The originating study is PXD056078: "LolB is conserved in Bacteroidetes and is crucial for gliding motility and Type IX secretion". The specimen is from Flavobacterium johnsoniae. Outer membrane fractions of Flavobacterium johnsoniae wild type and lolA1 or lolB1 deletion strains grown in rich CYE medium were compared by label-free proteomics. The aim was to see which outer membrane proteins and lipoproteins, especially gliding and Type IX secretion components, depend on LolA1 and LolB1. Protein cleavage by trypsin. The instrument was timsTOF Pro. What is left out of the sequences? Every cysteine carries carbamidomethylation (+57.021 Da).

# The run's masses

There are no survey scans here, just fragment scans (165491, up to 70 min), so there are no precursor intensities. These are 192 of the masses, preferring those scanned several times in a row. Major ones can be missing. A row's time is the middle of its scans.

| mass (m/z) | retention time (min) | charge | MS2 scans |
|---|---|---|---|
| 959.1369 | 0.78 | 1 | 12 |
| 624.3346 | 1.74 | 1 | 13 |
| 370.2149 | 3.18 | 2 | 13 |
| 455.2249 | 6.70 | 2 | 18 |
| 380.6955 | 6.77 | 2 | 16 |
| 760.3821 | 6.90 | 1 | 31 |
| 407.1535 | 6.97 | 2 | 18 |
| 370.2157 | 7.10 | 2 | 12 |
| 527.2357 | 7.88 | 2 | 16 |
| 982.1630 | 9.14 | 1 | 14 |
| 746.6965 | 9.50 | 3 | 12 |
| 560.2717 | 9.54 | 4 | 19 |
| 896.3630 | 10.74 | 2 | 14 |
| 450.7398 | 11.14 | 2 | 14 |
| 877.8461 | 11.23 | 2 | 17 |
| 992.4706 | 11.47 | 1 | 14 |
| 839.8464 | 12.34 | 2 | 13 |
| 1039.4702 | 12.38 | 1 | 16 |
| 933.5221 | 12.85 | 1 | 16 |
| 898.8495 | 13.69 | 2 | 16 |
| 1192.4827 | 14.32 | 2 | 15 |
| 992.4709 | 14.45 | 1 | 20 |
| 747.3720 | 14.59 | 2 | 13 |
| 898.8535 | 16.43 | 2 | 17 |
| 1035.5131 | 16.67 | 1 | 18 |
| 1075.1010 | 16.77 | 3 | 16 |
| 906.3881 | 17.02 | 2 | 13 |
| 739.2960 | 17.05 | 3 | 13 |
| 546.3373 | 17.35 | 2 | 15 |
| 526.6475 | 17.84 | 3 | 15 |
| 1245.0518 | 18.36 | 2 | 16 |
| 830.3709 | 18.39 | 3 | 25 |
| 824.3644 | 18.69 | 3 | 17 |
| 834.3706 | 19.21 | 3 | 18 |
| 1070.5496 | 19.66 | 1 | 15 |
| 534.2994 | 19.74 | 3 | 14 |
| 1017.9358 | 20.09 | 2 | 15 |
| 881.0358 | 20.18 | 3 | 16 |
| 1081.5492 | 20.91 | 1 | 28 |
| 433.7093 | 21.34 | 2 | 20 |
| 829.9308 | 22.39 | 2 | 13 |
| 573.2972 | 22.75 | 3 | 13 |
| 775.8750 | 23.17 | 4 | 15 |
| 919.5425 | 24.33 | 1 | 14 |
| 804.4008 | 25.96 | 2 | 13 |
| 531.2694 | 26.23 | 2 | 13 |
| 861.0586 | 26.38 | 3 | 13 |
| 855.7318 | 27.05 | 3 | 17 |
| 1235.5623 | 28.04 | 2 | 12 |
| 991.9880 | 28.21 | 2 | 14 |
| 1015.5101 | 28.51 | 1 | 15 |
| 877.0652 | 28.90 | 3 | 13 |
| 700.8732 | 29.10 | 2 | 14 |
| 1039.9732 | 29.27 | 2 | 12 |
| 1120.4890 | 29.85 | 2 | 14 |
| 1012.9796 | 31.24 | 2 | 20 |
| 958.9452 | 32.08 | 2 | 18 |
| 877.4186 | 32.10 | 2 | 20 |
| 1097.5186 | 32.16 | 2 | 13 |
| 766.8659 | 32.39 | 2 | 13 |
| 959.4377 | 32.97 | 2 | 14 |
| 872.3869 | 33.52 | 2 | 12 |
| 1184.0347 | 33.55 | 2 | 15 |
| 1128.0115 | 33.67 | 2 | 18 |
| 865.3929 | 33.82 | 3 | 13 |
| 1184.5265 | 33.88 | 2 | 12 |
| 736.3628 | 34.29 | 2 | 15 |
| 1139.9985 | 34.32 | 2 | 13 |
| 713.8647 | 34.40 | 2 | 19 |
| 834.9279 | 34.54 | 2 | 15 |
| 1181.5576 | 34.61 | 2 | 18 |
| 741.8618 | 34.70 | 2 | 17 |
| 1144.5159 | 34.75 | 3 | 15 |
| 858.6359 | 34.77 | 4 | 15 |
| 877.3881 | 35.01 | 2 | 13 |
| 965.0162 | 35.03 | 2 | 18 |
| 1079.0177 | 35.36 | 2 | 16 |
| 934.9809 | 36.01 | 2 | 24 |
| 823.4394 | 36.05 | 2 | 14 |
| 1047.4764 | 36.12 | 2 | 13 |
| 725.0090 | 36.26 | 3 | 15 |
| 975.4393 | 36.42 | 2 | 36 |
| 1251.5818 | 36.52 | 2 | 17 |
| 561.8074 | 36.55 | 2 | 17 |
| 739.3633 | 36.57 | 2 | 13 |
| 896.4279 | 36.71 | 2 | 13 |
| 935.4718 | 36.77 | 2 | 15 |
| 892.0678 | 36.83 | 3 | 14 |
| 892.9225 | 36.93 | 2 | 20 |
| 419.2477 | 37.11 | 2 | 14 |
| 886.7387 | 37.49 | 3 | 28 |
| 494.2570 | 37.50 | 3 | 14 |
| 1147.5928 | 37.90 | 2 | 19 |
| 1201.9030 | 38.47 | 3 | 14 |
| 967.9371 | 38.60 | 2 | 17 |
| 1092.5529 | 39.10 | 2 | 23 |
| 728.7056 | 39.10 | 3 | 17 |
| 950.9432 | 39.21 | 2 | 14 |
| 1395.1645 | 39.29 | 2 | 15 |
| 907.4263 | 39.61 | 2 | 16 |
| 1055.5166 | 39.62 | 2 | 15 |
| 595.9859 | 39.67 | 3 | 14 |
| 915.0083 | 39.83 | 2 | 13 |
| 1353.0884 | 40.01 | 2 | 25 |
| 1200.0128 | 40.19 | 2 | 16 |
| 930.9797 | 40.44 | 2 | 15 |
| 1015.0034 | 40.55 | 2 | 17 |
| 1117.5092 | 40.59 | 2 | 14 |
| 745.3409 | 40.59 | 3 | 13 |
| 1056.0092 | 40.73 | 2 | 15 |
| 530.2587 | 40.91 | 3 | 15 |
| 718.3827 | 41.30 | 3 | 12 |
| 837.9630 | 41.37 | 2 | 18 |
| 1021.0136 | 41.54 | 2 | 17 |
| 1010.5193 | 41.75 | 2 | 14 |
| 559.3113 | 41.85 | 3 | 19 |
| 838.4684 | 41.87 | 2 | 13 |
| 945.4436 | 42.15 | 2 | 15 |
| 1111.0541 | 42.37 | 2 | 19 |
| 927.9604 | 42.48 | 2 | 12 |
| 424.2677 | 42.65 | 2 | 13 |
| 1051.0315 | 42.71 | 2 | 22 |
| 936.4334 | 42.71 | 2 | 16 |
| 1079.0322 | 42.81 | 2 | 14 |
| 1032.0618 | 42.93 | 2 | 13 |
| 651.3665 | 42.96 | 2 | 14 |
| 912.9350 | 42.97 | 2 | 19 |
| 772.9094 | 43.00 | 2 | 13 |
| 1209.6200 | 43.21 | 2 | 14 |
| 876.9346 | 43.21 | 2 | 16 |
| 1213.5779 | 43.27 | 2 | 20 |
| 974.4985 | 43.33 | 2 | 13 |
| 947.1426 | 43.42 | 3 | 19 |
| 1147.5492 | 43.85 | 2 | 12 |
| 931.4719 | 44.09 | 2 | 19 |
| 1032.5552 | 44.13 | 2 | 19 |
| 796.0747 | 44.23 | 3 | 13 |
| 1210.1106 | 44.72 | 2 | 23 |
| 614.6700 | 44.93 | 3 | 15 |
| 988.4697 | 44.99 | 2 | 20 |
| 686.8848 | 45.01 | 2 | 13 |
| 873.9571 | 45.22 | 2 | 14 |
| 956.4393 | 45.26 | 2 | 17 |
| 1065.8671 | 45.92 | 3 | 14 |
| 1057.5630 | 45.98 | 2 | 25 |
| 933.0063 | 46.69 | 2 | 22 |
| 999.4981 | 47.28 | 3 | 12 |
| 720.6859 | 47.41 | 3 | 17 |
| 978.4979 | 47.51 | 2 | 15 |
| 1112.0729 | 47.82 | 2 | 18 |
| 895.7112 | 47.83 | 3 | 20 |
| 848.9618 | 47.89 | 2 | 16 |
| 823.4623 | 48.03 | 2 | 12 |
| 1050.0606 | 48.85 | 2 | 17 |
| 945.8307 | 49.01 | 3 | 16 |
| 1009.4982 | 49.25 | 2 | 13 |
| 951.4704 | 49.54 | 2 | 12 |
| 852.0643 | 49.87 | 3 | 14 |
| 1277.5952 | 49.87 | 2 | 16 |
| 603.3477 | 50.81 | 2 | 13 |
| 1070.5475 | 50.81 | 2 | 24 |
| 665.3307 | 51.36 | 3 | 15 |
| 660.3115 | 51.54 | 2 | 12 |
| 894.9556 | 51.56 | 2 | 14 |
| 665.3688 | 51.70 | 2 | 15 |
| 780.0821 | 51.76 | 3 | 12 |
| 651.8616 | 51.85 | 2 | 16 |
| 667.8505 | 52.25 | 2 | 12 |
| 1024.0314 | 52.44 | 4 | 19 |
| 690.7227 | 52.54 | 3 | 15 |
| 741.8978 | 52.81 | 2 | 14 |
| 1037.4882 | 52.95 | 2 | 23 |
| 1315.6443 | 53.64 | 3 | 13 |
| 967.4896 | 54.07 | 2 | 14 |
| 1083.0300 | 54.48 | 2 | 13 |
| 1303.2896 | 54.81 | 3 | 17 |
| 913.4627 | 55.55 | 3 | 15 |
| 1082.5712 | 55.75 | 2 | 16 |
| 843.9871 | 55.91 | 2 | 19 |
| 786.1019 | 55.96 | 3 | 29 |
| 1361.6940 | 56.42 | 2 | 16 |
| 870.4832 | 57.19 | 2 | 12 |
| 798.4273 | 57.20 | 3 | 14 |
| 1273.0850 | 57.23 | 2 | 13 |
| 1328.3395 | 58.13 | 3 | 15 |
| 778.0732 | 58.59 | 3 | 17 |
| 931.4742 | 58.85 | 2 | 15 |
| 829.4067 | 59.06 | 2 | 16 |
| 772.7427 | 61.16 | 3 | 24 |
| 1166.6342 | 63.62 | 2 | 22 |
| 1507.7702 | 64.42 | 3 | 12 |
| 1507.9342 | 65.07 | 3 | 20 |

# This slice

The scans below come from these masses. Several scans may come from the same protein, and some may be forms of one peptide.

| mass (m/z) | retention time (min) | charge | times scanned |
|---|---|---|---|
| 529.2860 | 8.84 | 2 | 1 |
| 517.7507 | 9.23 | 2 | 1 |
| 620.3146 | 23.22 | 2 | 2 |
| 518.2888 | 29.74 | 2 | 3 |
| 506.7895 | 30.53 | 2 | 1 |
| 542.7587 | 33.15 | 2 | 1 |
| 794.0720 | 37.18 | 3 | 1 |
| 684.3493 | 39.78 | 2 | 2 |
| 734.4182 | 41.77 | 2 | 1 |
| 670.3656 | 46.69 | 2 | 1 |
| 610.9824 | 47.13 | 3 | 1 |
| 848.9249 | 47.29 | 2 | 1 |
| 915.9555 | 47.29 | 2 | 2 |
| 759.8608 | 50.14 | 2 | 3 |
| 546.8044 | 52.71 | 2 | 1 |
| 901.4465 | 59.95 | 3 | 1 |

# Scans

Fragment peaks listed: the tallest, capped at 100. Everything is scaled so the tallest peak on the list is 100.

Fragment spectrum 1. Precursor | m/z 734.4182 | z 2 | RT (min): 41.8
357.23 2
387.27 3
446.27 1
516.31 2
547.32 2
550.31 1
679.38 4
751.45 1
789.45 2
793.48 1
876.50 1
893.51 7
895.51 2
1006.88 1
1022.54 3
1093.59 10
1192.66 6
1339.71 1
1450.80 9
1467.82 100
Assigned peaks: 357.23 (b3-18), 387.27 (y3), 446.27 (b4), 516.31 (y4), 679.38 (y5), 789.45 (b7), 876.50 (y7-17), 893.51 (y7), 1022.54 (y8), 1093.59 (y9), 1192.66 (y10), 1339.71 (y11), 1467.82 (prec)
Call: KFVAETIYEIVR
ID confidence: almost certain, 99%

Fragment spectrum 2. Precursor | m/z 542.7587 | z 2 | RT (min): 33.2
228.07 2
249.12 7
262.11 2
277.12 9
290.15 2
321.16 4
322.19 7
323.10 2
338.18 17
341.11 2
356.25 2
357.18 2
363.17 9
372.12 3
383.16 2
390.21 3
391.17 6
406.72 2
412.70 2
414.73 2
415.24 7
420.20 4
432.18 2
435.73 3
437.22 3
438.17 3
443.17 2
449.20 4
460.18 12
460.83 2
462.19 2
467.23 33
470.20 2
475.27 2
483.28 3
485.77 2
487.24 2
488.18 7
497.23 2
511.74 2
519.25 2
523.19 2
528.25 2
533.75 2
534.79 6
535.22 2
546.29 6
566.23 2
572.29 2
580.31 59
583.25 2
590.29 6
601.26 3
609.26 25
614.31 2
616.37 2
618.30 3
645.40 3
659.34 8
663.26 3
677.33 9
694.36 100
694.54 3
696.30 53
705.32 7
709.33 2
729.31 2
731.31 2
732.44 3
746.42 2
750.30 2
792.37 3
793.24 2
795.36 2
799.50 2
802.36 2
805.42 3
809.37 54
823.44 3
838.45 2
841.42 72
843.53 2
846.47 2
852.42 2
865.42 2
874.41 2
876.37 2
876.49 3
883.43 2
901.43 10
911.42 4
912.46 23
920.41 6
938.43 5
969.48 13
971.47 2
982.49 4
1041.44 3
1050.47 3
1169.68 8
Assigned peaks: 321.16 (y2-17), 338.18 (y2), 357.18 (NIE internal), 363.17 (a4), 391.17 (b4), 412.70 (y6-17(2+)), 467.23 (y3), 488.18 (b5-17), 533.75 (prec-18(2+)), 580.31 (y4), 590.29 (a6), 601.26 (b6-17), 618.30 (b6), 677.33 (y5-17), 694.36 (y5), 729.31 (b7-18), 841.42 (y6), 912.46 (y7), 969.48 (y8)
Call: N(deam)GAFNIEYR
ID confidence: almost certain, 99%

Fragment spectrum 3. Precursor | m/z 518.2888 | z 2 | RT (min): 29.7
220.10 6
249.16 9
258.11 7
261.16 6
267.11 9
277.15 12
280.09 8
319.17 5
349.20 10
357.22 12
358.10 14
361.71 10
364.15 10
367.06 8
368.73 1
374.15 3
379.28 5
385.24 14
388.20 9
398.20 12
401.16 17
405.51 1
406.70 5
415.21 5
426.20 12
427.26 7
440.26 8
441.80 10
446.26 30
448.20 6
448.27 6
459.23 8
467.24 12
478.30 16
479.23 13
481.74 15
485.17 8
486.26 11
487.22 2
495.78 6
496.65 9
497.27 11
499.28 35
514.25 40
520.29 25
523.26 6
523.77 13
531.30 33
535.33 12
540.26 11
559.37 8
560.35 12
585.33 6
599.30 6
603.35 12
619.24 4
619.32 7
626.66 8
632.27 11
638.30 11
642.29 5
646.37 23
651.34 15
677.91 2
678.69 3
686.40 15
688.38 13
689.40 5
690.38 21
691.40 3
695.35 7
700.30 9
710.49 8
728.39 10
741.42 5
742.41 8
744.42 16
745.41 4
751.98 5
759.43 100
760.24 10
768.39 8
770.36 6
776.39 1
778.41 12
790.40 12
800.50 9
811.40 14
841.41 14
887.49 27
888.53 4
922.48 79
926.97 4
Assigned peaks: 249.16 (a2), 277.15 (b2), 364.15 (YAE internal), 446.26 (y4), 459.23 (b4-18), 688.38 (y6), 741.42 (y7-18), 759.43 (y7), 790.40 (b7), 922.48 (y8)
Call: LYAEIAEVK
ID confidence: highly likely, 95%

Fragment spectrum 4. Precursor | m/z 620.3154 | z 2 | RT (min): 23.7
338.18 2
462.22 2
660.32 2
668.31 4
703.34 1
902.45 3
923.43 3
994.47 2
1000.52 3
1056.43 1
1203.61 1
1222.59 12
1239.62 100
Assigned peaks: 338.18 (y2), 660.32 (b6), 902.45 (b8), 1239.62 (prec)
Call: RNGAFNIEYR
ID confidence: about even, 60%
Runners-up: other, about even, 40%

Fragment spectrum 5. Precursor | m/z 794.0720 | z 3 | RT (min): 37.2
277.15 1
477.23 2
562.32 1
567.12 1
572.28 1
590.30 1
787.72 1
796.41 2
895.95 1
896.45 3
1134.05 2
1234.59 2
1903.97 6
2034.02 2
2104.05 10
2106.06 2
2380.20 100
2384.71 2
Assigned peaks: 277.15 (b2), 477.23 (b4), 895.95 (y14(2+)), 1134.05 (y18(2+)), 1234.59 (y9), 1903.97 (y15), 2104.05 (y17), 2380.20 (prec)
Call: LYAEIAEVKEPYDRDNLWR
ID confidence: highly likely, 90%

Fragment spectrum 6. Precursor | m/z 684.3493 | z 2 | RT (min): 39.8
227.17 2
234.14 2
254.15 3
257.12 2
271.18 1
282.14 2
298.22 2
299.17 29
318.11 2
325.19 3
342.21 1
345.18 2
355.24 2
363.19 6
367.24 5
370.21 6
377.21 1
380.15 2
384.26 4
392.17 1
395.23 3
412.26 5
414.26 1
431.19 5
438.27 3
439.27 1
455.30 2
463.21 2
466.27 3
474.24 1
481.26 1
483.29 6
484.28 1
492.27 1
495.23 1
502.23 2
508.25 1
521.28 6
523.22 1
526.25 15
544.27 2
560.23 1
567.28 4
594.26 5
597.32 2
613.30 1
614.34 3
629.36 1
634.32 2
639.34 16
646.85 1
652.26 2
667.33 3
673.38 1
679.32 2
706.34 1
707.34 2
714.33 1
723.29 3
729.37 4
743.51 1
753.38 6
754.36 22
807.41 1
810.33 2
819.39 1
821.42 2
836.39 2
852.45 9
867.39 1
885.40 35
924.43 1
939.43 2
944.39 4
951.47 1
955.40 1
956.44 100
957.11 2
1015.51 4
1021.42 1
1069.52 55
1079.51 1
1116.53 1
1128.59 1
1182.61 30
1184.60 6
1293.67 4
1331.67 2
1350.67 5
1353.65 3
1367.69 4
Assigned peaks: 227.17 (LI internal), 234.14 (y2), 271.18 (a3), 282.14 (b3-17), 299.17 (b3), 345.18 (y3-18), 355.24 (QLI internal), 363.19 (y3), 384.26 (a4), 395.23 (b4-17), 412.26 (b4), 455.30 (a5), 466.27 (b5-17), 483.29 (b5), 526.25 (y4), 614.34 (b6), 639.34 (y5), 754.36 (y6), 867.39 (y7-18), 885.40 (y7), 956.44 (y8), 1069.52 (y9), 1116.53 (b10-18), 1182.61 (y10), 1367.69 (prec)
Call: GQLIAMDLYESK
ID confidence: almost certain, 99%

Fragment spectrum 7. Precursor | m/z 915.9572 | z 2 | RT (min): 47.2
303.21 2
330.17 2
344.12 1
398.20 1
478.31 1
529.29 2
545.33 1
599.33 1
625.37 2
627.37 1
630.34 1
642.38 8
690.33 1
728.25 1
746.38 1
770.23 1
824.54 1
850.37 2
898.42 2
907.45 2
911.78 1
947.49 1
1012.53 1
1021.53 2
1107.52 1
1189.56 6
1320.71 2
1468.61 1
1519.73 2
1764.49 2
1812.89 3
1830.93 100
Assigned peaks: 303.21 (y3), 529.29 (b5), 545.33 (y5), 642.38 (b6), 907.45 (prec-17(2+)), 1189.56 (y10), 1830.93 (prec)
Call: ALKESIPDWMDELGVK
ID confidence: highly likely, 90%

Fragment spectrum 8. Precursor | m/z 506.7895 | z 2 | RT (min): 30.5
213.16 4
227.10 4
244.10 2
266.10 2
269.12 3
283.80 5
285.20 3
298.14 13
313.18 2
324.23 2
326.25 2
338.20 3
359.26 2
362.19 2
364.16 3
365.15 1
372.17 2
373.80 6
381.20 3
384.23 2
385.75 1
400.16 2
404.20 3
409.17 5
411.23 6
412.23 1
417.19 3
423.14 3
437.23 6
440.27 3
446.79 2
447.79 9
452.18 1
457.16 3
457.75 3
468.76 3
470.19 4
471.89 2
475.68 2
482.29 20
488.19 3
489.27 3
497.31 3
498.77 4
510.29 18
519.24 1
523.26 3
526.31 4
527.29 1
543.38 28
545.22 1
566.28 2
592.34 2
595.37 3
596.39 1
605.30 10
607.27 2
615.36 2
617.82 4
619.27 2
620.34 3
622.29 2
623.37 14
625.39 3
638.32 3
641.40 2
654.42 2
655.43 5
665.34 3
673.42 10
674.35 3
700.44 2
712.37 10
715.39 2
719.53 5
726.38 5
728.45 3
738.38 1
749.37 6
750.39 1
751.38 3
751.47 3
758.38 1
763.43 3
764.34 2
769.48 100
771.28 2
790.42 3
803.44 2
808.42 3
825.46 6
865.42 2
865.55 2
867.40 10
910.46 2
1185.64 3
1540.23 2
Assigned peaks: 244.10 (b2), 298.14 (PEA internal), 326.25 (LVL internal), 359.26 (y3), 440.27 (y8-18(2+)), 452.18 (b4-18), 470.19 (b4), 510.29 (PEALV internal), 543.38 (y5), 654.42 (y6-18), 751.47 (y7-18), 769.48 (y7)
Call: DQPEALVLK
ID confidence: highly likely, 85%
Runners-up: other, less likely, 15%

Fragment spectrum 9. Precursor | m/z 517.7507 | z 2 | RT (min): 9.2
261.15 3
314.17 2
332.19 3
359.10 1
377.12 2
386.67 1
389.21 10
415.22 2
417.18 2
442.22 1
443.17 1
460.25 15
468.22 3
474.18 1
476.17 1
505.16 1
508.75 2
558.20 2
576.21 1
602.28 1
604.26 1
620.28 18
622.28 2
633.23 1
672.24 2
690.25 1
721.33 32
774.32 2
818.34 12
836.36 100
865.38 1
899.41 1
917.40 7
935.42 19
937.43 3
Assigned peaks: 314.17 (b3), 332.19 (y4), 389.21 (y5), 415.22 (b4), 460.25 (y6), 468.22 (y10(2+)), 508.75 (prec-18(2+)), 620.28 (y7), 721.33 (y8), 818.34 (y9-18), 836.36 (y9), 935.42 (y10)
Call: VVDTCAGAGGK
ID confidence: almost certain, 99%

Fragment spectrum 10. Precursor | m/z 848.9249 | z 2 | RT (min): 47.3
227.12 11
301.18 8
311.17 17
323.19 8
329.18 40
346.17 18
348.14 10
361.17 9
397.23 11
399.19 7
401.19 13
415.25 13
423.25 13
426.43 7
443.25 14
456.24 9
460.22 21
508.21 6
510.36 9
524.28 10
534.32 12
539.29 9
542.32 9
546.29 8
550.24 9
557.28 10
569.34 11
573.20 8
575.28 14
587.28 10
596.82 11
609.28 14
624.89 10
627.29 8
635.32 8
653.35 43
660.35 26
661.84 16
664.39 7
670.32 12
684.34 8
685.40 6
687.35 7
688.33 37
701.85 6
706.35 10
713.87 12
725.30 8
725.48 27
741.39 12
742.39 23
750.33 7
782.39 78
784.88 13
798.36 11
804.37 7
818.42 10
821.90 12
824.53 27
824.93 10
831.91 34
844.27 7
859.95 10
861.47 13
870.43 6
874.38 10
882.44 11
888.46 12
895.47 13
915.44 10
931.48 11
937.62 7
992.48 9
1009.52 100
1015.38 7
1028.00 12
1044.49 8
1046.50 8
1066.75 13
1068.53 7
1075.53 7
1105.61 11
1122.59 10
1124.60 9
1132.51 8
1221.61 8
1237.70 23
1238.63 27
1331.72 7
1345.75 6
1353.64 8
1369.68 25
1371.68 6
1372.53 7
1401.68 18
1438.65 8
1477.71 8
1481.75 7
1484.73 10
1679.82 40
Assigned peaks: 301.18 (a3), 311.17 (b3-18), 329.18 (b3), 423.25 (y3), 456.24 (DLNI internal), 460.22 (b4), 653.35 (y5), 670.32 (b6-18), 688.33 (b6), 741.39 (y12(2+)), 782.39 (y6), 895.47 (y7), 992.48 (y8-17), 1009.52 (y8), 1044.49 (b9), 1122.59 (y9), 1481.75 (y12)
Call: NTLMDLNIETEYLK
ID confidence: almost certain, 99%

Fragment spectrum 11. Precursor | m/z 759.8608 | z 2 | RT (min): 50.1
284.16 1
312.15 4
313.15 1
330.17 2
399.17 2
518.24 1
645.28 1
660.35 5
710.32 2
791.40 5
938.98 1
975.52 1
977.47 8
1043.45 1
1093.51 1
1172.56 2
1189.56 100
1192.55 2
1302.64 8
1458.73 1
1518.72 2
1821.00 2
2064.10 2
Assigned peaks: 312.15 (b3-18), 330.17 (b3), 399.17 (PDW internal), 660.35 (y6), 710.32 (b6-18), 791.40 (y7), 977.47 (y8), 1189.56 (y10), 1302.64 (y11), 1518.72 (prec)
Call: ESIPDWMDELGVK
ID confidence: highly likely, 90%

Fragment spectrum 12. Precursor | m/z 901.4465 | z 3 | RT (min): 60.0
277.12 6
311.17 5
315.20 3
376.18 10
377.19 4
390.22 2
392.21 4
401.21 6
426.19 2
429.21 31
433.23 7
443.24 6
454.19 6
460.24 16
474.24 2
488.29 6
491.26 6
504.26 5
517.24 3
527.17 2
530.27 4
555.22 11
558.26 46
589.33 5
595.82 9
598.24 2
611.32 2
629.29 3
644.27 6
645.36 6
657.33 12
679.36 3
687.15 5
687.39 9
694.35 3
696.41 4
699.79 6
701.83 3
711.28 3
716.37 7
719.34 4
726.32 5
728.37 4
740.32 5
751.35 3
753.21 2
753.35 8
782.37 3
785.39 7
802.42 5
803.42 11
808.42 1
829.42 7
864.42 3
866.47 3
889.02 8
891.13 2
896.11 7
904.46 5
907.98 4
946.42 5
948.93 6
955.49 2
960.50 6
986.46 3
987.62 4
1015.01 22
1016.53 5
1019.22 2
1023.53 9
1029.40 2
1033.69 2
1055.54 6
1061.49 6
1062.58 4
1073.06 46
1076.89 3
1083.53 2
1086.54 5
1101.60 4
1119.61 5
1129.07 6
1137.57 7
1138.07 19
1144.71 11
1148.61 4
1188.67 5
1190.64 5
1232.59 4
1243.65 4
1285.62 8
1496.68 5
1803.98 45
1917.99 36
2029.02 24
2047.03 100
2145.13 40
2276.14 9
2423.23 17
Assigned peaks: 277.12 (FE internal), 429.21 (b4), 460.24 (y4), 530.27 (a5), 558.26 (b5), 595.82 (y11(2+)), 645.36 (y12(2+)), 657.33 (b6), 687.39 (y6), 785.39 (b7), 802.42 (y7), 866.47 (y16(2+)), 1015.01 (y19-17(2+)), 1023.53 (y19(2+)), 1062.58 (y9), 1073.06 (y20(2+)), 1101.60 (y10-18), 1119.61 (y10), 1129.07 (y21-17(2+)), 1137.57 (y21(2+)), 1190.64 (y11), 1917.99 (y18), 2029.02 (y19-17), 2145.13 (y20)
Call: (pyro)-QGLFEVQDANSQLVAGFLDVKPGMR
ID confidence: highly likely, 90%

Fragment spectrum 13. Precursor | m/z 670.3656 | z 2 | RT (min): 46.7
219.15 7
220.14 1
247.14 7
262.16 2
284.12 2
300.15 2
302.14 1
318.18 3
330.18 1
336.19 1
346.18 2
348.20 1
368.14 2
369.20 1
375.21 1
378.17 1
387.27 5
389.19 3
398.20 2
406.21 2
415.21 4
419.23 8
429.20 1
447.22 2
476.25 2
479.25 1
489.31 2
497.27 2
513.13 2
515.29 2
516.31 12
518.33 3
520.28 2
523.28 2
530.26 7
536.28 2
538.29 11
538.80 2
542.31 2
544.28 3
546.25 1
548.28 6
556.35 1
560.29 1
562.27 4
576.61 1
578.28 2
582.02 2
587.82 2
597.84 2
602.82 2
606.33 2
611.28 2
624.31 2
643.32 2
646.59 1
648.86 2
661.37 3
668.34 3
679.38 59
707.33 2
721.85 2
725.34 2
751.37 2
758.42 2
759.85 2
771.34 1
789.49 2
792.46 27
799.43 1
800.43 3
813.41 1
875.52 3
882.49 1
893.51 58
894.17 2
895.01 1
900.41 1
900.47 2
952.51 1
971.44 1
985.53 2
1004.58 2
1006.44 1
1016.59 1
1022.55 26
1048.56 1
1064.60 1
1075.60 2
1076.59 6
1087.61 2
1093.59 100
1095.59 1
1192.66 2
Relative to scan 1, the neutral mass is about 128.11 Da lighter. Recurring here: that scan's y3, y4, y5, y7, y8, y9 and y10.
Assigned peaks: 219.15 (a2), 247.14 (b2), 302.14 (AET internal), 318.18 (b3), 387.27 (y3), 419.23 (a4), 429.20 (b4-18), 447.22 (b4), 516.31 (y4), 520.28 (a5), 530.26 (b5-18), 538.29 (y9-18(2+)), 548.28 (b5), 587.82 (y10-18(2+)), 661.37 (b6), 679.38 (y5), 792.46 (y6), 893.51 (y7), 1022.55 (y8), 1075.60 (y9-18), 1093.59 (y9), 1192.66 (y10)
Call: FVAETIYEIVR
ID confidence: almost certain, 99%

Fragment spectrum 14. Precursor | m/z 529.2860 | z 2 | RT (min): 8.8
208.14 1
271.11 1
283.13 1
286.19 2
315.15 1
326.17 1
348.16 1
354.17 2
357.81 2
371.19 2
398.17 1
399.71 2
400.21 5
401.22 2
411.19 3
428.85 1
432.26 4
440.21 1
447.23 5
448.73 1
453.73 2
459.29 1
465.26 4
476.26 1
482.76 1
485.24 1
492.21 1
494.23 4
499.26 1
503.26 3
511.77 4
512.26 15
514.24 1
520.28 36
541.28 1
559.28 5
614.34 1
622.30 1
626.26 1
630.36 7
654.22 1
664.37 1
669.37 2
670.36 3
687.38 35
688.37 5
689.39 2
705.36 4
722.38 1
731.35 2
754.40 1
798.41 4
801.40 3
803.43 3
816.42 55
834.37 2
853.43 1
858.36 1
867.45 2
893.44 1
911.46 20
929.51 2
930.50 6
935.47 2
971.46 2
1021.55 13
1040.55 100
Assigned peaks: 286.19 (y2-17), 354.17 (b3-17), 371.19 (b3), 399.71 (y7-18(2+)), 411.19 (b4-17), 432.26 (y3), 447.23 (b8-18(2+)), 465.26 (y8(2+)), 520.28 (prec-18(2+)), 630.36 (y5), 669.37 (y6-18), 670.36 (y6-17), 687.38 (y6), 798.41 (y7-18), 816.42 (y7), 911.46 (b8), 929.51 (y8)
Call: QLEGTPERK
ID confidence: almost certain, 99%

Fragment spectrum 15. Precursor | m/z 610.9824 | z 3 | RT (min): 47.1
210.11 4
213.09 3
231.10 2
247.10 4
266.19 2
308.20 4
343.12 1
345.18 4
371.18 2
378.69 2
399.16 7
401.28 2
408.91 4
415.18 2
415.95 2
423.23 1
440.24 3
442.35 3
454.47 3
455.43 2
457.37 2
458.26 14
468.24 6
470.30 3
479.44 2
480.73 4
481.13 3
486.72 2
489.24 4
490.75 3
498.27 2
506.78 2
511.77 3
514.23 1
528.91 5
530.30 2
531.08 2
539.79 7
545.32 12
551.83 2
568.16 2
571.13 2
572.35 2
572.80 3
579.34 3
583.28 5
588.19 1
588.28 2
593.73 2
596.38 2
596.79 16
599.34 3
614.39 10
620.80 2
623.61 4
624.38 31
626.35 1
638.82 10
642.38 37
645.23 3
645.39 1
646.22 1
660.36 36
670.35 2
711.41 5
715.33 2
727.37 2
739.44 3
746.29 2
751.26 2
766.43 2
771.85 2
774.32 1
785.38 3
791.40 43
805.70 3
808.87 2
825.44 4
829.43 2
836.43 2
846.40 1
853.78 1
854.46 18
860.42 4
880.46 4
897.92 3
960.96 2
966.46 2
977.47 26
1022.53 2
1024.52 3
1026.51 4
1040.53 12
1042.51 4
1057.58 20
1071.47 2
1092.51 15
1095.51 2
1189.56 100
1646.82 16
The same neutral mass as scan 7, at another charge and at about the same time. The peaks in common include scan 7's b6, y5 and y10.
Assigned peaks: 213.09 (PD internal), 345.18 (KES internal), 399.16 (PDW internal), 415.18 (DELG internal), 458.26 (LKES internal), 480.73 (y8-17(2+)), 489.24 (y8(2+)), 511.77 (b9-18(2+)), 545.32 (y5), 614.39 (a6), 624.38 (b6-18), 642.38 (b6), 645.23 (PDWMD internal), 660.36 (y6), 739.44 (b7), 791.40 (y7), 854.46 (b8), 880.46 (y15(2+)), 977.47 (y8), 1022.53 (b9-18), 1040.53 (b9), 1092.51 (y9), 1189.56 (y10), 1646.82 (y14)
Call: ALKESIPDWMDELGVK
ID confidence: almost certain, 99%

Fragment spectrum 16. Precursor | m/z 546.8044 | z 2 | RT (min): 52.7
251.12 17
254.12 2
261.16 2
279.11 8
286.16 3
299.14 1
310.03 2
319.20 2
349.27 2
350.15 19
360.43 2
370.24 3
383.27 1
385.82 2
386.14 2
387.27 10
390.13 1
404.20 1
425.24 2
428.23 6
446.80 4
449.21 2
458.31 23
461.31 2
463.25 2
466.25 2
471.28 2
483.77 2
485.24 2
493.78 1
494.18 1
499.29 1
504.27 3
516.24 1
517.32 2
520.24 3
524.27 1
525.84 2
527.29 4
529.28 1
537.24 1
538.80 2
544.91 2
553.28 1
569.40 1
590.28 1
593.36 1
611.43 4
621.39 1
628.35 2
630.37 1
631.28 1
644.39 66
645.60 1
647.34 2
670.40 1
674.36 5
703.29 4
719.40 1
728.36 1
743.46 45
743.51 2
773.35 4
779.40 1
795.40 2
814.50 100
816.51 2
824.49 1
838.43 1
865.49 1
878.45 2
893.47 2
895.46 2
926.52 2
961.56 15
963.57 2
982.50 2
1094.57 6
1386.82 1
Assigned peaks: 251.12 (a2), 279.11 (b2), 350.15 (b3), 370.24 (y3-17), 387.27 (y3), 428.23 (AVWA internal), 458.31 (y4), 644.39 (y5), 743.46 (y6), 814.50 (y7), 961.56 (y8)
Call: MFAVWAVLR
ID confidence: almost certain, 99%

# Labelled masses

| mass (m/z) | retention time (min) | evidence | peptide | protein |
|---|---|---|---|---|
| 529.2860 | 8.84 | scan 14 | QLEGTPERK | Fmu (Sun) domain protein (A5FAI6) |
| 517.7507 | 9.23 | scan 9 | VVDTCAGAGGK | Fmu (Sun) domain protein (A5FAI6) |
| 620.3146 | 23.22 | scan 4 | RNGAFNIEYR (uncertain) | Fmu (Sun) domain protein (A5FAI6), if the peptide is right |
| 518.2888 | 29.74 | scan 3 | LYAEIAEVK | Fmu (Sun) domain protein (A5FAI6) |
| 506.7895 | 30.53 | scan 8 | DQPEALVLK | Fmu (Sun) domain protein (A5FAI6) |
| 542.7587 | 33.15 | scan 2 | N(deam)GAFNIEYR | Fmu (Sun) domain protein (A5FAI6) |
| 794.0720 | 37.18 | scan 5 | LYAEIAEVKEPYDRDNLWR | Fmu (Sun) domain protein (A5FAI6) |
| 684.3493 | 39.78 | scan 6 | GQLIAMDLYESK | Fmu (Sun) domain protein (A5FAI6) |
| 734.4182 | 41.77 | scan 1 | KFVAETIYEIVR | Fmu (Sun) domain protein (A5FAI6) |
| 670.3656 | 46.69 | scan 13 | FVAETIYEIVR | Fmu (Sun) domain protein (A5FAI6) |
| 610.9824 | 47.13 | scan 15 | ALKESIPDWMDELGVK | Fmu (Sun) domain protein (A5FAI6) |
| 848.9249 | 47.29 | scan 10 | NTLMDLNIETEYLK | Fmu (Sun) domain protein (A5FAI6) |
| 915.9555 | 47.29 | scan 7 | ALKESIPDWMDELGVK | Fmu (Sun) domain protein (A5FAI6) |
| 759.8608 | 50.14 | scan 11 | ESIPDWMDELGVK | Fmu (Sun) domain protein (A5FAI6) |
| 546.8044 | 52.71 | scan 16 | MFAVWAVLR | Fmu (Sun) domain protein (A5FAI6) |
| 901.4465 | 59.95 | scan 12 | (pyro)-QGLFEVQDANSQLVAGFLDVKPGMR | Fmu (Sun) domain protein (A5FAI6) |

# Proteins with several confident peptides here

- Scans 1, 2, 3, 5, 6, 7, 8, 9, 10, 11, 12, 13, 14, 15 and 16: 14 peptides of Fmu (Sun) domain protein (Fjoh_4781, A5FAI6). These scans cover residues 45-56, 60-87, 96-104, 117-132, 168-190, 203-238, 250-261 and 272-280 of its 404 residues. Scan 4 may belong here too.